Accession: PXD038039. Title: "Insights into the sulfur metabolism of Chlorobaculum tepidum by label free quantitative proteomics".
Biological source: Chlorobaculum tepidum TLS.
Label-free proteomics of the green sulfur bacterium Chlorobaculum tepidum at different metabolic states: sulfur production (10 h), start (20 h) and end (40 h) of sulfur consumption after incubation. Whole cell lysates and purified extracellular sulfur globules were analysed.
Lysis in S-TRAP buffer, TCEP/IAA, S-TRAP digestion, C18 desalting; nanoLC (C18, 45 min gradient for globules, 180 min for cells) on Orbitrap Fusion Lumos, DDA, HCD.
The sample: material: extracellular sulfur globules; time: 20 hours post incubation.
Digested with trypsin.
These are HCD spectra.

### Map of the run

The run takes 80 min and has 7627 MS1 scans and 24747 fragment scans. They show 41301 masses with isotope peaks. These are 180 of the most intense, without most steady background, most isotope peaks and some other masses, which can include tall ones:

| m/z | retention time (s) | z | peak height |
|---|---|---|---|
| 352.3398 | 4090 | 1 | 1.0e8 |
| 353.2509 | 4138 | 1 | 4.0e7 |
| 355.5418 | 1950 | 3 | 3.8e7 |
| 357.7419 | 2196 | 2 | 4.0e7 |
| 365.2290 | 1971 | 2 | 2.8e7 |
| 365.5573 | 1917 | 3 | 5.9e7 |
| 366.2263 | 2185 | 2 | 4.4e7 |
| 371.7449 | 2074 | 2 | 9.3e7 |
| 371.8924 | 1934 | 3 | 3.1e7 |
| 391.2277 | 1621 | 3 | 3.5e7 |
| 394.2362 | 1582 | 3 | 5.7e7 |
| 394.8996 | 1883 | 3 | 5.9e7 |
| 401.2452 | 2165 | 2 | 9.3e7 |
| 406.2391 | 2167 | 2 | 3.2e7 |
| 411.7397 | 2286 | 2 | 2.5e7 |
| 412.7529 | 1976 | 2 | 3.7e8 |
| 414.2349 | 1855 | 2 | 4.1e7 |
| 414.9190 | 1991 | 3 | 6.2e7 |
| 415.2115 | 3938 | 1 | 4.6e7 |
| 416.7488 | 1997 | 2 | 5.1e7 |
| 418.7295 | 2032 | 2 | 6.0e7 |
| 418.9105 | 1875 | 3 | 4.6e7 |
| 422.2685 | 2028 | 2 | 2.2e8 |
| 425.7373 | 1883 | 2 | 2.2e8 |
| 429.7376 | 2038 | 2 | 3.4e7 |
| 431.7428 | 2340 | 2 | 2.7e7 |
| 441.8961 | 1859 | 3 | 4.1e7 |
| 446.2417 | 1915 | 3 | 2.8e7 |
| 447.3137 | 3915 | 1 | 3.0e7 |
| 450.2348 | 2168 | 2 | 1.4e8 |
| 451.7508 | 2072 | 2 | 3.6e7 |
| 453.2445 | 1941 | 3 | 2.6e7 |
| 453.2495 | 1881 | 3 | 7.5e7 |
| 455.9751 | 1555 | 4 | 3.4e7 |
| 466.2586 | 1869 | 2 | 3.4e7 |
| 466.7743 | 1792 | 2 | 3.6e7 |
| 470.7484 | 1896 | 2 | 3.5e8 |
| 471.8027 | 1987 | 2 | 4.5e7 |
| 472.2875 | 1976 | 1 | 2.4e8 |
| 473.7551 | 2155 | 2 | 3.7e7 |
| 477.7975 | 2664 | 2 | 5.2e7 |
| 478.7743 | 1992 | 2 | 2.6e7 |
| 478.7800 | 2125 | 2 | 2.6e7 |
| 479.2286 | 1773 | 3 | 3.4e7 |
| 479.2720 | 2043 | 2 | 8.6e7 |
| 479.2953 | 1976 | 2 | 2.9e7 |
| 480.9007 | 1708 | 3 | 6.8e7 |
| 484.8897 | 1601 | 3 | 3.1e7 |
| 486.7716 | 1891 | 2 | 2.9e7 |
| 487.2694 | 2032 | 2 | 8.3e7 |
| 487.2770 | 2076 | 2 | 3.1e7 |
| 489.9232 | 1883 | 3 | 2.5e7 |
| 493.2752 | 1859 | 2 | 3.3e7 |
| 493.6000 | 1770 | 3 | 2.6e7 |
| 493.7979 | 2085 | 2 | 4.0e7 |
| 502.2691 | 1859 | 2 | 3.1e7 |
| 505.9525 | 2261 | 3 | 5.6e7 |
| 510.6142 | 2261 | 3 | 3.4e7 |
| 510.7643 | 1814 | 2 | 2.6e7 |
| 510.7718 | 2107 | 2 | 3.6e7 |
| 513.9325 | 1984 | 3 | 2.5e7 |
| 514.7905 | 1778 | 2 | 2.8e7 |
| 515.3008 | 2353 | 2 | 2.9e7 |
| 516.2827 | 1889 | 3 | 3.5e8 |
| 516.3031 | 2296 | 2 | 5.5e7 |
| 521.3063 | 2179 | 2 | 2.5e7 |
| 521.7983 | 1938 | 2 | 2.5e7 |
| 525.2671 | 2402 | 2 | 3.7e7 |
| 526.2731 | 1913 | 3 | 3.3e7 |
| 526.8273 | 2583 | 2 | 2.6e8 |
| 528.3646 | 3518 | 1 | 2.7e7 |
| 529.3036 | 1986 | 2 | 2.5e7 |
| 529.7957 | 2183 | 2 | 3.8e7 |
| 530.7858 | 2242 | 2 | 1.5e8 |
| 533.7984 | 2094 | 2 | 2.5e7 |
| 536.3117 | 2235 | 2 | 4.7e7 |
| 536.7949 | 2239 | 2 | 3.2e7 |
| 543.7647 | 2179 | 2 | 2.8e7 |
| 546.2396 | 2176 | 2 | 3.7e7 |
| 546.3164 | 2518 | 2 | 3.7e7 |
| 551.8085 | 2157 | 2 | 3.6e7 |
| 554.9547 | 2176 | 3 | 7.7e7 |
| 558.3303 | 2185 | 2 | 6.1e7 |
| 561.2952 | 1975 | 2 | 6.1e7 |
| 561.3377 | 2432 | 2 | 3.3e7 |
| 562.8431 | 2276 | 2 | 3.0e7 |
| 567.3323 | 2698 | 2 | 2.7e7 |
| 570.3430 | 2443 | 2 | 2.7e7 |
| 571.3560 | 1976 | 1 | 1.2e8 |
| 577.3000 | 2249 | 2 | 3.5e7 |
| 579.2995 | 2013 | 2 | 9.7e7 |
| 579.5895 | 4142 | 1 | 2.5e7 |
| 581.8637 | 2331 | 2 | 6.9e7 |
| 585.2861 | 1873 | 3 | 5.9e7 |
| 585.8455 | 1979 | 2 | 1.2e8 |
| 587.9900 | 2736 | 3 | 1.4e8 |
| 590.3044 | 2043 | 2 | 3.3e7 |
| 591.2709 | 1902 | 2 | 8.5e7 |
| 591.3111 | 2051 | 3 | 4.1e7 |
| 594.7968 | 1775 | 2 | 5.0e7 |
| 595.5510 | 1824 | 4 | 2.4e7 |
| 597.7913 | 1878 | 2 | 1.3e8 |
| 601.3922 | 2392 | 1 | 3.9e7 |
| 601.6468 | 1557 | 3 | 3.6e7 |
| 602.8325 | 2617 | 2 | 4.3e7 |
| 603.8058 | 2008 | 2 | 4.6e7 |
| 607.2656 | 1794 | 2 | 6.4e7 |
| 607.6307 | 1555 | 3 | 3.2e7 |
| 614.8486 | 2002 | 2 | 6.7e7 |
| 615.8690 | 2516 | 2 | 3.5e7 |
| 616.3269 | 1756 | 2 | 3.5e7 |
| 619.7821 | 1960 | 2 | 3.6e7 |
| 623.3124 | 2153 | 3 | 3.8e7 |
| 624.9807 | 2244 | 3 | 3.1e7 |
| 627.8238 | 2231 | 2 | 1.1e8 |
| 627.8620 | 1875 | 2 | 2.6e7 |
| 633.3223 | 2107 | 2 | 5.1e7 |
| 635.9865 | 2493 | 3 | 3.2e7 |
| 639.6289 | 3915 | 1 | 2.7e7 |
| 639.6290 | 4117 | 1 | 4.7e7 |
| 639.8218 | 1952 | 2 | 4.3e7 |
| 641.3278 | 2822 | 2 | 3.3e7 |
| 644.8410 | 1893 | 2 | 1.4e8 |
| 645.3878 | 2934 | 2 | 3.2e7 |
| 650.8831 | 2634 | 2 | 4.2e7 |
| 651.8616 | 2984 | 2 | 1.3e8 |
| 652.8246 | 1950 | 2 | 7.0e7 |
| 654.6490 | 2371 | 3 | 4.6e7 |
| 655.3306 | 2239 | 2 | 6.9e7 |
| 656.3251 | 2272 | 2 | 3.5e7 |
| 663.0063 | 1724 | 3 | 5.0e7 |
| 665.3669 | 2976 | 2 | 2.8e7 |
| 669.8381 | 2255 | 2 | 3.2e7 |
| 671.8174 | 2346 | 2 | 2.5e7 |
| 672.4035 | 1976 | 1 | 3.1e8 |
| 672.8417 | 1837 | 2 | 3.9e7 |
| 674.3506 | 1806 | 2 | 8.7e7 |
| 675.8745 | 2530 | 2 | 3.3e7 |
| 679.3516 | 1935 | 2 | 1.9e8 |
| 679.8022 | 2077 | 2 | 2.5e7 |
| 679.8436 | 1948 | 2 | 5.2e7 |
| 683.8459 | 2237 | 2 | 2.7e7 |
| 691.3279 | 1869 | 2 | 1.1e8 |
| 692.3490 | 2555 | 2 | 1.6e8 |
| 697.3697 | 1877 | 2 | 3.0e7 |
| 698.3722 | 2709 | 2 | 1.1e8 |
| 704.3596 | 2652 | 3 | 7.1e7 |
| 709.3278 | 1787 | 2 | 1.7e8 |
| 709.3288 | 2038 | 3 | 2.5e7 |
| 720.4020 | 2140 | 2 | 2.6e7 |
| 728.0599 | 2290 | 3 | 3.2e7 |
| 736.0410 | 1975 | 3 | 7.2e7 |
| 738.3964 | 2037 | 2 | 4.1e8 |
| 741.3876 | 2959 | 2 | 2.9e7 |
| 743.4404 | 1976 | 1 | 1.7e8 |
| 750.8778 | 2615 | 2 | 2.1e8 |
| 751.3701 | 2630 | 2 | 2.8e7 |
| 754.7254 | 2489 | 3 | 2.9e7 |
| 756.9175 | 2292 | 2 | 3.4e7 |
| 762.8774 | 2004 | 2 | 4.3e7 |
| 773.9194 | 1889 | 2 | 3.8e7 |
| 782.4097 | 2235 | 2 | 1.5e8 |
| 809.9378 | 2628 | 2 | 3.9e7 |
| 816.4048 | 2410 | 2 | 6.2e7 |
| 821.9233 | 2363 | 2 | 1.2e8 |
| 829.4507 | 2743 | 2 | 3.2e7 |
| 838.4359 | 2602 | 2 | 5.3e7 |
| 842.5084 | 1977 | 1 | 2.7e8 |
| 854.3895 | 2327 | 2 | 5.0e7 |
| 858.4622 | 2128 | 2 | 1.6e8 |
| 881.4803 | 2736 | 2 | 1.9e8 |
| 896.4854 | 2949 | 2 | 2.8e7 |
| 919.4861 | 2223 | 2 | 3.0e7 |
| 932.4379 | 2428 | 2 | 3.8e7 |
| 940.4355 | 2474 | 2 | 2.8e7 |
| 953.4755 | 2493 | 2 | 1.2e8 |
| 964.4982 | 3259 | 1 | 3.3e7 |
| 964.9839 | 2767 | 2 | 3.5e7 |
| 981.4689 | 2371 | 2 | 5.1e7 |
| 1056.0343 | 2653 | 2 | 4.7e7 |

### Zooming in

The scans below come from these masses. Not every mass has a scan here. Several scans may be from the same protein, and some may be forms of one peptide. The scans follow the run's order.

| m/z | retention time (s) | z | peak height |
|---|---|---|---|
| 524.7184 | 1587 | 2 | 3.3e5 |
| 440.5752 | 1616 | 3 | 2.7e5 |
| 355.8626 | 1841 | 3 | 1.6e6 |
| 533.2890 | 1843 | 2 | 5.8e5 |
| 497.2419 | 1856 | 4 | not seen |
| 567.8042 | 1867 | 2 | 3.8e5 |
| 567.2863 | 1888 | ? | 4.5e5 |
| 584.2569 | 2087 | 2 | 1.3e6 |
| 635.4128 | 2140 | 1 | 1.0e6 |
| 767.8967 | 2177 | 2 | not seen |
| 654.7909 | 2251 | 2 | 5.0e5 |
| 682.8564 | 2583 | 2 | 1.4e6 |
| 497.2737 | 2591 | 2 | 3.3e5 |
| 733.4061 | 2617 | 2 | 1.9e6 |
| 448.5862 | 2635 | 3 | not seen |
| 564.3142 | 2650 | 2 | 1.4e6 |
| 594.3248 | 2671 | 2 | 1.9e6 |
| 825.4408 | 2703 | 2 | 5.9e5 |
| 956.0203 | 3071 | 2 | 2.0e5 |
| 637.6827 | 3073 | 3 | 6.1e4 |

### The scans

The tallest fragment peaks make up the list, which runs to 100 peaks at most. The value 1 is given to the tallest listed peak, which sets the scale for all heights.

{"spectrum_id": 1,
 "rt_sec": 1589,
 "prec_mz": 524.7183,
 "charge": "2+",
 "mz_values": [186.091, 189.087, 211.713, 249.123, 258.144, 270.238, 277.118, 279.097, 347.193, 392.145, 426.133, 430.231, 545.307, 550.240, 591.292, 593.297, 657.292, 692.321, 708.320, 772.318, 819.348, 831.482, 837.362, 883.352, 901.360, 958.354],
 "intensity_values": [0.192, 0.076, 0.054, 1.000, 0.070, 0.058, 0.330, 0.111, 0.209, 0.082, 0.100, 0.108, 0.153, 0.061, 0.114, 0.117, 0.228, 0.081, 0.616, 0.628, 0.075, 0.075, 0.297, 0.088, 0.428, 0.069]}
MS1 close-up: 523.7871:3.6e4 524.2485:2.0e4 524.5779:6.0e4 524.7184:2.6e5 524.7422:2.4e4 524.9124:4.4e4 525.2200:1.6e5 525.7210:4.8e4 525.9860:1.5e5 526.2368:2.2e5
Ions assigned: y3 347.19; y5 657.29; y6 772.32; y7 901.36; b2 277.12; b3 392.15; y2-H2O 258.14; y4-CH4SO 430.23; y5-CH4SO 593.30; y6-CH4SO 708.32; y7-CH4SO 837.36; y7-H2O 883.35; a2 249.12; int. DY 279.10; int. DYM[+15.9949] 426.13
Interpretation: FEDYM[+15.9949]AEK (99%)
Source protein: Glycogen phosphorylase family protein (CT1596, Q8KC30)

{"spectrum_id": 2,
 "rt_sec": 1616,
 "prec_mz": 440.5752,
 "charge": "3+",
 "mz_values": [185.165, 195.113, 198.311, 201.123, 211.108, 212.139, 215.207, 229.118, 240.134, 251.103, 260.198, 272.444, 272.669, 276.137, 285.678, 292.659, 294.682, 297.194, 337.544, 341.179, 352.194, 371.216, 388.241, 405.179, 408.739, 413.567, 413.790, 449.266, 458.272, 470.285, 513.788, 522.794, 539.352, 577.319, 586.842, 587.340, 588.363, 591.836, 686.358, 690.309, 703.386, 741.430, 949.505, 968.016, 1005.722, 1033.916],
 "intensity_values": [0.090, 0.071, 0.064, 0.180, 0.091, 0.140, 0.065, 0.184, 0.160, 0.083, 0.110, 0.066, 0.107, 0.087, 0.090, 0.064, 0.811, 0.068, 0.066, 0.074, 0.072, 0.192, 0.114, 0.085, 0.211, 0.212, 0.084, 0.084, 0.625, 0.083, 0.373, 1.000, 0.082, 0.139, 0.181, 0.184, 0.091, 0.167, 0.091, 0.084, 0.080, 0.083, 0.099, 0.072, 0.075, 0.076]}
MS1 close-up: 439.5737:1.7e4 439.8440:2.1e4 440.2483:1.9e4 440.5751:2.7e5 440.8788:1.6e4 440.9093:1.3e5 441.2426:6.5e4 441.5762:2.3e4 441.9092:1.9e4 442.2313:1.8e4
Ions assigned: y3 388.24; y5 588.36; y5++ 294.68; y6 703.39; y6++ 352.19; y7++ 408.74; y8++ 458.27; y9++ 522.79; y10++ 586.84; b2 276.14; b3 405.18; y3-NH3 371.22; y4-NH3 470.29; y5-H2O++ 285.68; y6-NH3 686.36; y8-H2O++ 449.27; y9-H2O++ 513.79; b2-CH4SO 212.14; b3-CH4SO 341.18; int. TV 201.12; int. EV-H2O 211.11; int. EV 229.12; y10++ M+1 587.34
Interpretation: M[+15.9949]KEVIDTVGRR (99%)
Source protein: Small ribosomal subunit protein uS9 (rpsI, Q8KBK5)

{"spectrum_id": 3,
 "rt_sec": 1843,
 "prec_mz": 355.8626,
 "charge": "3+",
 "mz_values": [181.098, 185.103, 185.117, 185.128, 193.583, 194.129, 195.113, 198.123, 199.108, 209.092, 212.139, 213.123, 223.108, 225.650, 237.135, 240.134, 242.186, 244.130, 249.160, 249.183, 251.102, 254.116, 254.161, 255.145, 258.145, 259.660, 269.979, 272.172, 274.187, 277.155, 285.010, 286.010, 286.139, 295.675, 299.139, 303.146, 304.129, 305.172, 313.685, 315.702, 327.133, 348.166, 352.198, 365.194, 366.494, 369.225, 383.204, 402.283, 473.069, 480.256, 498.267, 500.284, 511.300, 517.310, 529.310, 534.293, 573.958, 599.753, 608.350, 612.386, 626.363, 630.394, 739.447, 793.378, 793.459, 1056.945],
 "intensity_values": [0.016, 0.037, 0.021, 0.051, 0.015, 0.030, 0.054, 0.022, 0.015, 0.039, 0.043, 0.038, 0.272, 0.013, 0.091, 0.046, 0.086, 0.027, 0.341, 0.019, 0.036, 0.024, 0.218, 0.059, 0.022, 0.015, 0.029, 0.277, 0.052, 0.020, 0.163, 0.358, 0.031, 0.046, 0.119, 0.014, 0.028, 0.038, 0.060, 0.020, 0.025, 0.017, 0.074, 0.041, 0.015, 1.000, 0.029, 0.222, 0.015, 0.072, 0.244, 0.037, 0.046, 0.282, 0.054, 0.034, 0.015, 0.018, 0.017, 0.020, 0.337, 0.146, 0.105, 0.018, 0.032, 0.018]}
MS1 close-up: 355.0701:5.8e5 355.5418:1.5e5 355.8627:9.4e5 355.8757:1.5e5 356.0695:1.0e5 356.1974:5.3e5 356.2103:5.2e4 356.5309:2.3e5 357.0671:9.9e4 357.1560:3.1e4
Ions assigned: y2 272.17; y3 369.23; y3++ 185.12; y4 498.27; y5 626.36; y5++ 313.69; y6 739.45; b2 327.13; y2-H2O 254.16; y2-NH3 255.15; y3-NH3 352.20; y4-H2O 480.26; y5-H2O 608.35; y5-NH3++ 305.17; a2 299.14; int. KE-H2O 240.13; int. LK 242.19; int. YL-CO 249.16; int. KE 258.15; int. YL 277.16; int. EPR-H2O 365.19; int. EPR 383.20; int. KEPR 511.30; int. YLKE 534.29
Interpretation: YYLKEPRP (99%)
Source protein: Glycogen phosphorylase family protein (CT1596, Q8KC30)

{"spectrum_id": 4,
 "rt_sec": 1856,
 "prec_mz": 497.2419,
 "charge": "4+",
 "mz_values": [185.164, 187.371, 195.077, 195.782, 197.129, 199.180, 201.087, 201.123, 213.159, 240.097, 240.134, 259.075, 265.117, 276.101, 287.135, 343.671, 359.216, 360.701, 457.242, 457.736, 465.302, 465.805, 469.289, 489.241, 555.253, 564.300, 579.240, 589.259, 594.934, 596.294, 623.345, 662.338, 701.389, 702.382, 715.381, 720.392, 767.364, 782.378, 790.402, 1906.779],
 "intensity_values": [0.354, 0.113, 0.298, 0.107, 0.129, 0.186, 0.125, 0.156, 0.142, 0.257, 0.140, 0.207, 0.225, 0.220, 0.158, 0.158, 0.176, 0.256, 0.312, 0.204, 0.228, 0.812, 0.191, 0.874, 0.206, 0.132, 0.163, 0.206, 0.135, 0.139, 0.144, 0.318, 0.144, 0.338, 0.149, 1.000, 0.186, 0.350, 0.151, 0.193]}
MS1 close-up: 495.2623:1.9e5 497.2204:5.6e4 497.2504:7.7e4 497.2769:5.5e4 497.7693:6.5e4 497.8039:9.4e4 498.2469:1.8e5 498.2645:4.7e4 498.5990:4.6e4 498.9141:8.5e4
Ions assigned: no assignments
Interpretation: no reliable match

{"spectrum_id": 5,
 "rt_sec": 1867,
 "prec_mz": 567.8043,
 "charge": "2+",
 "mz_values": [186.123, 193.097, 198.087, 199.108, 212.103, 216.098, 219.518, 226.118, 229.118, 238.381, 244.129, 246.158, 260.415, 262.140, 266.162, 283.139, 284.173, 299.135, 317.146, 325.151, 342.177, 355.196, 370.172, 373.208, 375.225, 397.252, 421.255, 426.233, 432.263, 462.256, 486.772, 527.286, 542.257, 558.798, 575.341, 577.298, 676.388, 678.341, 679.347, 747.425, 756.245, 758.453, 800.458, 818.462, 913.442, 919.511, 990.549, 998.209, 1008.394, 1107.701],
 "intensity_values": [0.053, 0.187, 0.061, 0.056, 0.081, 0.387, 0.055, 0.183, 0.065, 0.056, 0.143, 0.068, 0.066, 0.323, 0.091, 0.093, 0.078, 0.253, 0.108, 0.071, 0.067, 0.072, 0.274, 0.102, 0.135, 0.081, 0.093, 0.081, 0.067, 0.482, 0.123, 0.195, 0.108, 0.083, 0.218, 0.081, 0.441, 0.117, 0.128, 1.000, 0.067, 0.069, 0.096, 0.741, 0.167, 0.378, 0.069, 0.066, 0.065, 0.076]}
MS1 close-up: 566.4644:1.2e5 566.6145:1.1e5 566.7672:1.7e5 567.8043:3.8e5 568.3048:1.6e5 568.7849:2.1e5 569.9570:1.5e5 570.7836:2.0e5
Ions assigned: y2 262.14; y3 375.23; y4 462.26; y5 575.34; y6 676.39; y7 747.43; y8 818.46; y9 919.51; y10 990.55; b3 216.10; b4 317.15; y2-H2O 244.13; y8-H2O 800.46; y10-H2O++ 486.77; b3-H2O 198.09; b4-H2O 299.14; b5-H2O 370.17; b7-H2O 542.26; prec-H2O++ 558.80; int. ID 229.12; int. ATIS 373.21
Interpretation: SGATAATISIDK (99%)
Source protein: Dicarboxylate transport domain-containing protein (CT1721, Q8KBR3)

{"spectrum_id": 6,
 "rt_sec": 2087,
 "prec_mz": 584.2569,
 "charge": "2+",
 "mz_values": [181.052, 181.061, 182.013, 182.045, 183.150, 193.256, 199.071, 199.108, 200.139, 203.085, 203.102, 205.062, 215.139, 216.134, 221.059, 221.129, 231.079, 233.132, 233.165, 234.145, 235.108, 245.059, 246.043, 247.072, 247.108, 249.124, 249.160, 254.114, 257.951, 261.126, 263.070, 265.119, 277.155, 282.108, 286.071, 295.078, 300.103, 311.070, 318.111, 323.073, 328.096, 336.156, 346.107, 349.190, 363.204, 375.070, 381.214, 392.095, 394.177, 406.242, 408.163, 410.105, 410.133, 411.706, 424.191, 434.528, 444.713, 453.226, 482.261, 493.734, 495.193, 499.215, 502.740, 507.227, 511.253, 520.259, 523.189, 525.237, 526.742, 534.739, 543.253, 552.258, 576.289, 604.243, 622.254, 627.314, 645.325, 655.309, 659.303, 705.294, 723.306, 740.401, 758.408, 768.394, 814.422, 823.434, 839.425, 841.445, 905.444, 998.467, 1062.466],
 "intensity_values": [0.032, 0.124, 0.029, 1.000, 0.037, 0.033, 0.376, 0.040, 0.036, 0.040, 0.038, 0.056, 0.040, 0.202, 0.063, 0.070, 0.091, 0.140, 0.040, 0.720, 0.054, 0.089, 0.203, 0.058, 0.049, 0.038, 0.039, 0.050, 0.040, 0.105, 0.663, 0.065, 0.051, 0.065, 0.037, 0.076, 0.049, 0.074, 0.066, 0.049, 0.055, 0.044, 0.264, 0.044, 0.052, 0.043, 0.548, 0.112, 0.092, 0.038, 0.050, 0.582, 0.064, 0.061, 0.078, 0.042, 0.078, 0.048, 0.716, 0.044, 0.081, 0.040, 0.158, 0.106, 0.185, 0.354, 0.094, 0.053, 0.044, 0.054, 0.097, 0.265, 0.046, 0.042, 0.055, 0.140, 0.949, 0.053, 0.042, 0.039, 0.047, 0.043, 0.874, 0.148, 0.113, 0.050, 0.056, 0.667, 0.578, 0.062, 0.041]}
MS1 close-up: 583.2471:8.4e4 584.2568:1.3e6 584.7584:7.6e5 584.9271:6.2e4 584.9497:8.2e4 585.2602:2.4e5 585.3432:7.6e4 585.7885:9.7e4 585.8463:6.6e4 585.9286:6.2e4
Ions assigned: y2 234.15; y3 381.21; y4 482.26; y5 645.33; y6 758.41; y7 905.44; y7++ 453.23; y8++ 526.74; b2 263.07; b3 410.11; b4 523.19; y2-H2O 216.13; y3-H2O 363.20; y5-H2O 627.31; y6-H2O 740.40; y7-CH4SO 841.45; y7-NH3++ 444.71; b2-CH4SO 199.07; b2-H2O 245.06; b3-CH4SO 346.11; b3-H2O 392.10; b5-CH4SO 622.25; b6-CH4SO 723.31; a4 495.19; prec-CH4SO++ 552.26; int. TF-CO 221.13; int. M[+15.9949]L-CO 233.13; int. FS 235.11; int. YT-H2O 247.11; int. TF 249.12; int. LY-CO 249.16; int. M[+15.9949]L 261.13; int. YT 265.12; int. LY 277.16; int. M[+15.9949]M[+15.9949] 295.08; int. TFS 336.16; int. M[+15.9949]M[+15.9949]L 408.16; int. M[+15.9949]LY 424.19; int. M[+15.9949]LYT 525.24
Interpretation: DM[+15.9949]M[+15.9949]LYTFSK (99%)
Source protein: Glycogen phosphorylase family protein (CT1596, Q8KC30)

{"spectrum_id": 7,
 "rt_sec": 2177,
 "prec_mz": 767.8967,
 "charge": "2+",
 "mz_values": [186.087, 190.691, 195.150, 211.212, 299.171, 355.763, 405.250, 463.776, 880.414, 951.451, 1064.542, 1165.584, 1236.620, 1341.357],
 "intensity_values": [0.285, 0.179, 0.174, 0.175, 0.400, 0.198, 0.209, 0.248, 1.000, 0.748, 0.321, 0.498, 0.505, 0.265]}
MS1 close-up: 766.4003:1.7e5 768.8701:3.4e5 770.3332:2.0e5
Ions assigned: y7 880.41; y8 951.45; y9 1064.54; y10 1165.58; y11 1236.62; b2 186.09; b3 299.17
Interpretation: NAIATIAP[+15.9949]VYNTDR (35%)
Source protein: Glycogen phosphorylase family protein (CT1596, Q8KC30), if the peptide is right

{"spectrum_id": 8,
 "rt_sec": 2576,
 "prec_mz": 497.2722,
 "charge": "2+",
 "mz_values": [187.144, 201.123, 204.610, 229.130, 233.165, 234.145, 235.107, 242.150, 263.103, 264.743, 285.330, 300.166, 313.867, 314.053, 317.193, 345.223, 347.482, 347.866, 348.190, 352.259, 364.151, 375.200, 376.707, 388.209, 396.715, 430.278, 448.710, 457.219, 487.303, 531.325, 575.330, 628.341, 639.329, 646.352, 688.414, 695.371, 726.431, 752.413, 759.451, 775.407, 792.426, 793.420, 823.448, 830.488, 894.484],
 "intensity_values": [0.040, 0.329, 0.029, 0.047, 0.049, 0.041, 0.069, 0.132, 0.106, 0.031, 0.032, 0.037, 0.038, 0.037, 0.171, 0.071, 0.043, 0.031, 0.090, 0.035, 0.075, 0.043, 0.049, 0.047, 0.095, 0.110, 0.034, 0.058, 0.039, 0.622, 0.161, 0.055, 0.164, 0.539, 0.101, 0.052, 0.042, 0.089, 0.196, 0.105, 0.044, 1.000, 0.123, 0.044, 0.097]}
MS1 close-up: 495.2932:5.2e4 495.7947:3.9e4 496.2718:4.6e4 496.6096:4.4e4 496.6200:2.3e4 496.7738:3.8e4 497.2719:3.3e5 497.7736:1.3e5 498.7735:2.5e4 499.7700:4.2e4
Ions assigned: y3 317.19; y4 430.28; y5 531.33; y6 646.35; y7 793.42; b2 201.12; b3 348.19; y2-NH3 229.13; y3-NH3 300.17; y6-H2O 628.34; y7-H2O 775.41; y7-H2O++ 388.21; int. FD-CO 235.11; int. FD 263.10; int. FDT 364.15
Interpretation: SLFDTLAAR (99%)
Source protein: Methylase, putative (CT0964, Q8KDT0)

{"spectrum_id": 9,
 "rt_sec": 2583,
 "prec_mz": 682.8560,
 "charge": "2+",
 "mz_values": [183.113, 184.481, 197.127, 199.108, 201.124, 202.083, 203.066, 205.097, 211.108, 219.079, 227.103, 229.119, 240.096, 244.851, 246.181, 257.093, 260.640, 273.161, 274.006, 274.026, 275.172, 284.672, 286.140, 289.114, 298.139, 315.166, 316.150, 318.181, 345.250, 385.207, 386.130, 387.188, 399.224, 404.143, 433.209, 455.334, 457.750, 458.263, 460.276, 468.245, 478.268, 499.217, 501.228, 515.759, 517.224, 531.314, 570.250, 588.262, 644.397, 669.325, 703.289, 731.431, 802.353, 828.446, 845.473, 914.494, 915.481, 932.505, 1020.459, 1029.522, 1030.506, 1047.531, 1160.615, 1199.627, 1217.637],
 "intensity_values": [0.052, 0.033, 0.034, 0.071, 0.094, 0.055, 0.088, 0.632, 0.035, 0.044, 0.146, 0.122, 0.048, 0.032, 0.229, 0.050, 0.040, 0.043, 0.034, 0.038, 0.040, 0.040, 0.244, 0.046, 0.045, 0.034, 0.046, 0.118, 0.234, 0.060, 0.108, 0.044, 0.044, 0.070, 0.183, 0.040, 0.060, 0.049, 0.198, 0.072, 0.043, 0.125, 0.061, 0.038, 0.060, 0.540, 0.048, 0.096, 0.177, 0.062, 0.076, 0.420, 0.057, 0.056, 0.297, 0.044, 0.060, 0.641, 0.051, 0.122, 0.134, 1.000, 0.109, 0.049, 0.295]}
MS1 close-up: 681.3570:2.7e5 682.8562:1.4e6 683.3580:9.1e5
Ions assigned: y2 246.18; y3 345.25; y4 460.28; y5 531.31; y6 644.40; y7 731.43; y8 845.47; y9 932.51; y10 1047.53; y11 1160.62; y12 1217.64; b2 205.10; b3 318.18; b4 433.21; b10 1020.46; y8-NH3 828.45; y9-H2O 914.49; y9-NH3 915.48; y9-H2O++ 457.75; y10-H2O 1029.52; y10-NH3 1030.51; y10-NH3++ 515.76; y12-H2O 1199.63; int. SI-H2O 183.11; int. SI 201.12; int. SN 202.08; int. DS 203.07; int. LD 229.12; int. GLD 286.14; int. SNS 289.11; int. LDS-H2O 298.14; int. NSI 315.17; int. LDS 316.15; int. ADVV 385.21; int. SIAD 387.19; int. IADV 399.22; int. DSNS 404.14
Interpretation: FGLDSNSIADVVK (99%)
Source protein: Citrate transporter (CT0294, Q8KFM8)

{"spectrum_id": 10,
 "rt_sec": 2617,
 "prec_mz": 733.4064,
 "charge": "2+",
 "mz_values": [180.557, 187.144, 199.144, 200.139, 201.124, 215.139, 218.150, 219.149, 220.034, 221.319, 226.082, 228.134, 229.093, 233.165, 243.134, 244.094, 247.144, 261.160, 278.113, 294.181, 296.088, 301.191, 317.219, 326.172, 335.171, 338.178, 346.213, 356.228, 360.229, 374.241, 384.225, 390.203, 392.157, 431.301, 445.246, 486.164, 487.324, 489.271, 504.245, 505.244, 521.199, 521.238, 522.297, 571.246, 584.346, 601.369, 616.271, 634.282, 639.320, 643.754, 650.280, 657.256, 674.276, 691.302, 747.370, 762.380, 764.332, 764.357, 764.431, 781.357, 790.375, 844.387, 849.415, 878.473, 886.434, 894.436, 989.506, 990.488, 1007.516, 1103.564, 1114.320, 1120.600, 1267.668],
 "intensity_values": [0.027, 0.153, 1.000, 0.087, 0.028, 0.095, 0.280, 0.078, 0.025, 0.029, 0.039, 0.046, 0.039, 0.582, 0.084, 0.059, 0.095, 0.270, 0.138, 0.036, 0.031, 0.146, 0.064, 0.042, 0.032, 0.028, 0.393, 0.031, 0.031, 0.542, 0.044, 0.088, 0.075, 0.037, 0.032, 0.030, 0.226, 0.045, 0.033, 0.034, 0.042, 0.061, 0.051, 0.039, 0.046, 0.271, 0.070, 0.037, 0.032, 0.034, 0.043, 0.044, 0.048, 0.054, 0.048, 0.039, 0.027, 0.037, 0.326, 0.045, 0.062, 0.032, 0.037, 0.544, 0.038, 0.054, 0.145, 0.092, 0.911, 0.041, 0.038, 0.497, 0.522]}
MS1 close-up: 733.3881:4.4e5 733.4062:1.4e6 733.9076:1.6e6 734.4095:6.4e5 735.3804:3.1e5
Ions assigned: y2 218.15; y3 317.22; y4 374.24; y5 487.32; y6 601.37; y7 764.43; y8 878.47; y9 1007.52; y10 1120.60; y11 1267.67; b2 199.14; b3 346.21; y2-H2O 200.14; y2-NH3 201.12; y4-H2O 356.23; y6-NH3 584.35; y9-H2O 989.51; y9-NH3 990.49; int. LE-CO 215.14; int. VF-CO 219.15; int. EN-H2O 226.08; int. NI 228.13; int. FL-CO 233.17; int. LE 243.13; int. EN 244.09; int. VF 247.14; int. FL 261.16; int. NY 278.11; int. VFL 360.23; int. NIGV 384.23; int. FLE 390.20; int. NYN 392.16; int. VFLE 489.27; int. FLEN 504.25; int. NYNI 505.24; int. ENYN 521.20
Interpretation: VVFLENYNIGVAK (99%)
Source protein: Glycogen phosphorylase family protein (CT1596, Q8KC30)

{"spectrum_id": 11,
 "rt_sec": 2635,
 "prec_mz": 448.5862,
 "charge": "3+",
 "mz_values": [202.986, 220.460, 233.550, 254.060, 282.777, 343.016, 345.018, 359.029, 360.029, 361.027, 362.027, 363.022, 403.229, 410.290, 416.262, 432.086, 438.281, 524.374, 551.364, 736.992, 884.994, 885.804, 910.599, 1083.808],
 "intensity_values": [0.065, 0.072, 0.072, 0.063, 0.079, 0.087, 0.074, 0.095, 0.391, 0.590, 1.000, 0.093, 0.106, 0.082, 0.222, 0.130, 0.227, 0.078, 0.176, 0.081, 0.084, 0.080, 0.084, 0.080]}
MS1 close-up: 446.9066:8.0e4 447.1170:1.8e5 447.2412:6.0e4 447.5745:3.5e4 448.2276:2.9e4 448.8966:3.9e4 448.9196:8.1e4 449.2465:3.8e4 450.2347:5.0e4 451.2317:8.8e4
Ions assigned: y3 403.23; b4 438.28; b5 551.36; a4 410.29
Interpretation: RAPLIFQDLDR (90%)
Source protein: Glycogen phosphorylase family protein (CT1596, Q8KC30)

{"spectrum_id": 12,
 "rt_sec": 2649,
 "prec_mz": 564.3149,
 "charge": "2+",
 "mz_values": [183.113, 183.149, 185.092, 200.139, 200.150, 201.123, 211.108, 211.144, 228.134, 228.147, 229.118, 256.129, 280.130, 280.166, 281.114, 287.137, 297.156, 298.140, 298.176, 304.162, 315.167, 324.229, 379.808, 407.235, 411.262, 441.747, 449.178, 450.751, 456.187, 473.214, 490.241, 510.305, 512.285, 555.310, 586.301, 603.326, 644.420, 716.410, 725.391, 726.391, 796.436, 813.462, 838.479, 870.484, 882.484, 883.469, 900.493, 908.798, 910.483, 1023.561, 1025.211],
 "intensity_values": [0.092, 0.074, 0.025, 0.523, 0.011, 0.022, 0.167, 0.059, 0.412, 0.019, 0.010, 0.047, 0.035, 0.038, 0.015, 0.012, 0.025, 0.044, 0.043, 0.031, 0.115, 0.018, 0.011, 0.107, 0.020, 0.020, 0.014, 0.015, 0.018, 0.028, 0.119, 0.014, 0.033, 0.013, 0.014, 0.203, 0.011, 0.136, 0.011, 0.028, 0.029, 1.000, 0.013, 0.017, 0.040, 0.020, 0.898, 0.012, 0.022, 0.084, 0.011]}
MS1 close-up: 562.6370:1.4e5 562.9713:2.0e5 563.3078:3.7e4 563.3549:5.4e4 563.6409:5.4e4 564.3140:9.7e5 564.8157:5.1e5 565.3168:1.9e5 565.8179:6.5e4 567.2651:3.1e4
Ions assigned: y2 304.16; y3 490.24; y4 603.33; y5 716.41; y6 813.46; y6++ 407.24; y7 900.49; y7++ 450.75; b2 228.13; b3 315.17; y2-NH3 287.14; y3-NH3 473.21; y4-NH3 586.30; y6-NH3 796.44; y7-H2O 882.48; y7-NH3 883.47; y7-H2O++ 441.75; b2-NH3 211.11; b3-H2O 297.16; b3-NH3 298.14; a2 200.14; prec-H2O++ 555.31; int. LS-H2O 183.11; int. PL-CO 183.15; int. SP 185.09; int. LS 201.12; int. PL 211.14; int. LSP-H2O 280.17; int. LSP 298.18; int. PLL 324.23; int. LSPL 411.26; int. PLLW 510.31
Interpretation: NLSPLLWER (99%)
Source protein: Glycogen phosphorylase family protein (CT1596, Q8KC30)

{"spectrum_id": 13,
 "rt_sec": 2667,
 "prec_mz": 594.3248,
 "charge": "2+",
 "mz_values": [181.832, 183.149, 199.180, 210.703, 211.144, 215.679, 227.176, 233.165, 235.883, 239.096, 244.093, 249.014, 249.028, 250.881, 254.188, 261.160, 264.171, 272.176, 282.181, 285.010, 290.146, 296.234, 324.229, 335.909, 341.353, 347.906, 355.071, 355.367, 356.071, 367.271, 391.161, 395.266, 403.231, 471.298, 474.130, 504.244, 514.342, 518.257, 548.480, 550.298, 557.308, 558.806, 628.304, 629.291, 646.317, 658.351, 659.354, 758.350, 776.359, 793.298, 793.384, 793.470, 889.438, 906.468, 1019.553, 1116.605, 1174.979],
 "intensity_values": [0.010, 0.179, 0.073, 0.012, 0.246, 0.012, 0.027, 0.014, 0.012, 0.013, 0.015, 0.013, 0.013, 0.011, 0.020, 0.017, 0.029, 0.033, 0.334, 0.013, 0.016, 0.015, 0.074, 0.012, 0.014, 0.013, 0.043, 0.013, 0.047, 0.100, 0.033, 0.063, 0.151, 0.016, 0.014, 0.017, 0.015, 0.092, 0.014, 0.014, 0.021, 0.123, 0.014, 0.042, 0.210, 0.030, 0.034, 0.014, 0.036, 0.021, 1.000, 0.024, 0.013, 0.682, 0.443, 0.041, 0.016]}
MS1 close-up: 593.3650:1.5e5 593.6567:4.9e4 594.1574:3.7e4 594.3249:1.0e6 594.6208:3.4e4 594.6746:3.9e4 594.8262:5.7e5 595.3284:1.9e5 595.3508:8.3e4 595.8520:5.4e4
Compared with scan 11, the neutral mass is about 156.10 Da lighter. Shared peaks include that scan's y3. Moved by the same mass: that scan's b4 to 282.18 (b3 here), b5 to 395.27 (b4 here).
Ions assigned: y2 290.15; y3 403.23; y4 518.26; y5 646.32; y6 793.38; y7 906.47; y8 1019.55; y9 1116.61; y9++ 558.81; b3 282.18; b4 395.27; y5-H2O 628.30; y5-NH3 629.29; y6-NH3 776.36; y7-NH3 889.44; y9-NH3++ 550.30; b3-H2O 264.17; a3 254.19; a4 367.27; int. PL-CO 183.15; int. LI-CO 199.18; int. PL 211.14; int. LI 227.18; int. IF-CO 233.17; int. QD 244.09; int. IF 261.16; int. PLI 324.23; int. FQD 391.16; int. PLIF 471.30; int. IFQD 504.24
Interpretation: APLIFQDLDR (99%)
Source protein: Glycogen phosphorylase family protein (CT1596, Q8KC30)

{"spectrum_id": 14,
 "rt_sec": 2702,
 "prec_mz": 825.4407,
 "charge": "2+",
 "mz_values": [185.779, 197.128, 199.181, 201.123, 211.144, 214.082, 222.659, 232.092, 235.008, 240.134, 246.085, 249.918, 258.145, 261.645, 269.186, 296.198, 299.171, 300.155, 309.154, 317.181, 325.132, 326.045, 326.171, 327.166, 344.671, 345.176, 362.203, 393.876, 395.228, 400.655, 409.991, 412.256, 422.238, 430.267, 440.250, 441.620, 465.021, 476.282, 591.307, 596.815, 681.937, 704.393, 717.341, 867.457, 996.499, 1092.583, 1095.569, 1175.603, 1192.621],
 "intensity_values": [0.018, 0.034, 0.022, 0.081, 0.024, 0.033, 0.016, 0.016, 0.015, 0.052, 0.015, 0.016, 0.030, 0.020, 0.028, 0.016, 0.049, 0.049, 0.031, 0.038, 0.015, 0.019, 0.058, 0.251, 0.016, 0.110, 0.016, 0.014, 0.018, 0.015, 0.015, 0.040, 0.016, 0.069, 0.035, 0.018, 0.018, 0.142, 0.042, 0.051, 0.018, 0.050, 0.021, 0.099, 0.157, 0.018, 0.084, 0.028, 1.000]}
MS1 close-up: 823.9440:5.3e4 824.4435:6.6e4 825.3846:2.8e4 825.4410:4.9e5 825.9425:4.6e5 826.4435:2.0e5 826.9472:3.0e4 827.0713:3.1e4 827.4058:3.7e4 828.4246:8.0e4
Ions assigned: y4 476.28; y5 591.31; y6 704.39; y7 867.46; y8 996.50; y9 1095.57; y10 1192.62; y10++ 596.82; b2 201.12; b3 258.15; b4 345.18; y10-NH3 1175.60; b3-H2O 240.13; b4-H2O 327.17; b5-H2O 440.25; a4 317.18; int. PV 197.13; int. IP 211.14; int. SGS-H2O 214.08; int. SGS 232.09; int. PVE 326.17; int. PVEYLD 717.34
Interpretation: LSGSIPVEYLDSTIR (99%)
Source protein: Dicarboxylate transport domain-containing protein (CT1721, Q8KBR3)

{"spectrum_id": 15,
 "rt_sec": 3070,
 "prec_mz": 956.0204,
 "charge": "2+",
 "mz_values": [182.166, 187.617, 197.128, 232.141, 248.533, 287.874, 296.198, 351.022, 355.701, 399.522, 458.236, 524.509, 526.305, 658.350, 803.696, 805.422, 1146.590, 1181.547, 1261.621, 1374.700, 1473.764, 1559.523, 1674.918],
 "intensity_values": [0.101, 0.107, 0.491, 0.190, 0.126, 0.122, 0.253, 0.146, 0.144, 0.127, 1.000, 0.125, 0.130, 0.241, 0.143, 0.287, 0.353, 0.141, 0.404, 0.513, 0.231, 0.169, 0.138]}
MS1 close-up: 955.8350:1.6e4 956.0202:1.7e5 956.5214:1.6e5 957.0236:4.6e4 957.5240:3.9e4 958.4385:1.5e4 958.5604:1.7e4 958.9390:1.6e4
Ions assigned: y2 232.14; y4 458.24; y6 658.35; y7 805.42; y10 1146.59; y11 1261.62; y12 1374.70; y13 1473.76; int. PV 197.13; int. PVV 296.20
Interpretation: GAIPVVLDNNLFSIPEGR (90%)
Source protein: Dicarboxylate transport domain-containing protein (CT1721, Q8KBR3)

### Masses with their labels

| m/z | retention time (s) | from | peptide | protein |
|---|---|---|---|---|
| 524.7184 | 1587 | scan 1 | FEDYM[+15.9949]AEK | Glycogen phosphorylase family protein (Q8KC30) |
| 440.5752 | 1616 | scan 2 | M[+15.9949]KEVIDTVGRR | rpsI |
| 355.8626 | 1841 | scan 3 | YYLKEPRP | Glycogen phosphorylase family protein (Q8KC30) |
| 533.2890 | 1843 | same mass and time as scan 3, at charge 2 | YYLKEPRP | Glycogen phosphorylase family protein (Q8KC30) |
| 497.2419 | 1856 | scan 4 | no label | - |
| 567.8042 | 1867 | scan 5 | SGATAATISIDK | Dicarboxylate transport domain-containing protein (Q8KBR3) |
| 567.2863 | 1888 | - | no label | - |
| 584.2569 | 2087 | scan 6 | DM[+15.9949]M[+15.9949]LYTFSK | Glycogen phosphorylase family protein (Q8KC30) |
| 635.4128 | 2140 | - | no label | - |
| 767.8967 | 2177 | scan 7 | NAIATIAP[+15.9949]VYNTDR (only a guess) | Glycogen phosphorylase family protein (Q8KC30), if the peptide is right |
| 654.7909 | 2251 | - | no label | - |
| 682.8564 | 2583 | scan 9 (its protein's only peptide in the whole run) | FGLDSNSIADVVK | Citrate transporter (Q8KFM8) (rests on one peptide) |
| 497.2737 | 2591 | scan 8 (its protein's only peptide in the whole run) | SLFDTLAAR | Methylase, putative (Q8KDT0) (rests on one peptide) |
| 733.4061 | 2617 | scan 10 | VVFLENYNIGVAK | Glycogen phosphorylase family protein (Q8KC30) |
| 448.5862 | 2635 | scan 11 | RAPLIFQDLDR | Glycogen phosphorylase family protein (Q8KC30) |
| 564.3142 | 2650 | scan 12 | NLSPLLWER | Glycogen phosphorylase family protein (Q8KC30) |
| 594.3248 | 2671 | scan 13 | APLIFQDLDR | Glycogen phosphorylase family protein (Q8KC30) |
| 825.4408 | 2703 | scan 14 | LSGSIPVEYLDSTIR | Dicarboxylate transport domain-containing protein (Q8KBR3) |
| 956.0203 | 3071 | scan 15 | GAIPVVLDNNLFSIPEGR | Dicarboxylate transport domain-containing protein (Q8KBR3) |
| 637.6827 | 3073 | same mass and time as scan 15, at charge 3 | GAIPVVLDNNLFSIPEGR | Dicarboxylate transport domain-containing protein (Q8KBR3) |

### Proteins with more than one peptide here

- Scans 1, 3, 6, 10, 11, 12 and 13: 7 peptides of Glycogen phosphorylase family protein (CT1596, Q8KC30). These scans cover residues 29-37, 73-80, 314-322, 505-515, 562-574 and 700-707 of its 707 residues. Scan 7 may belong here too.
- Scans 5, 14 and 15: 3 peptides of Dicarboxylate transport domain-containing protein (CT1721, Q8KBR3). These scans cover residues 277-291, 372-383 and 572-589 of its 702 residues.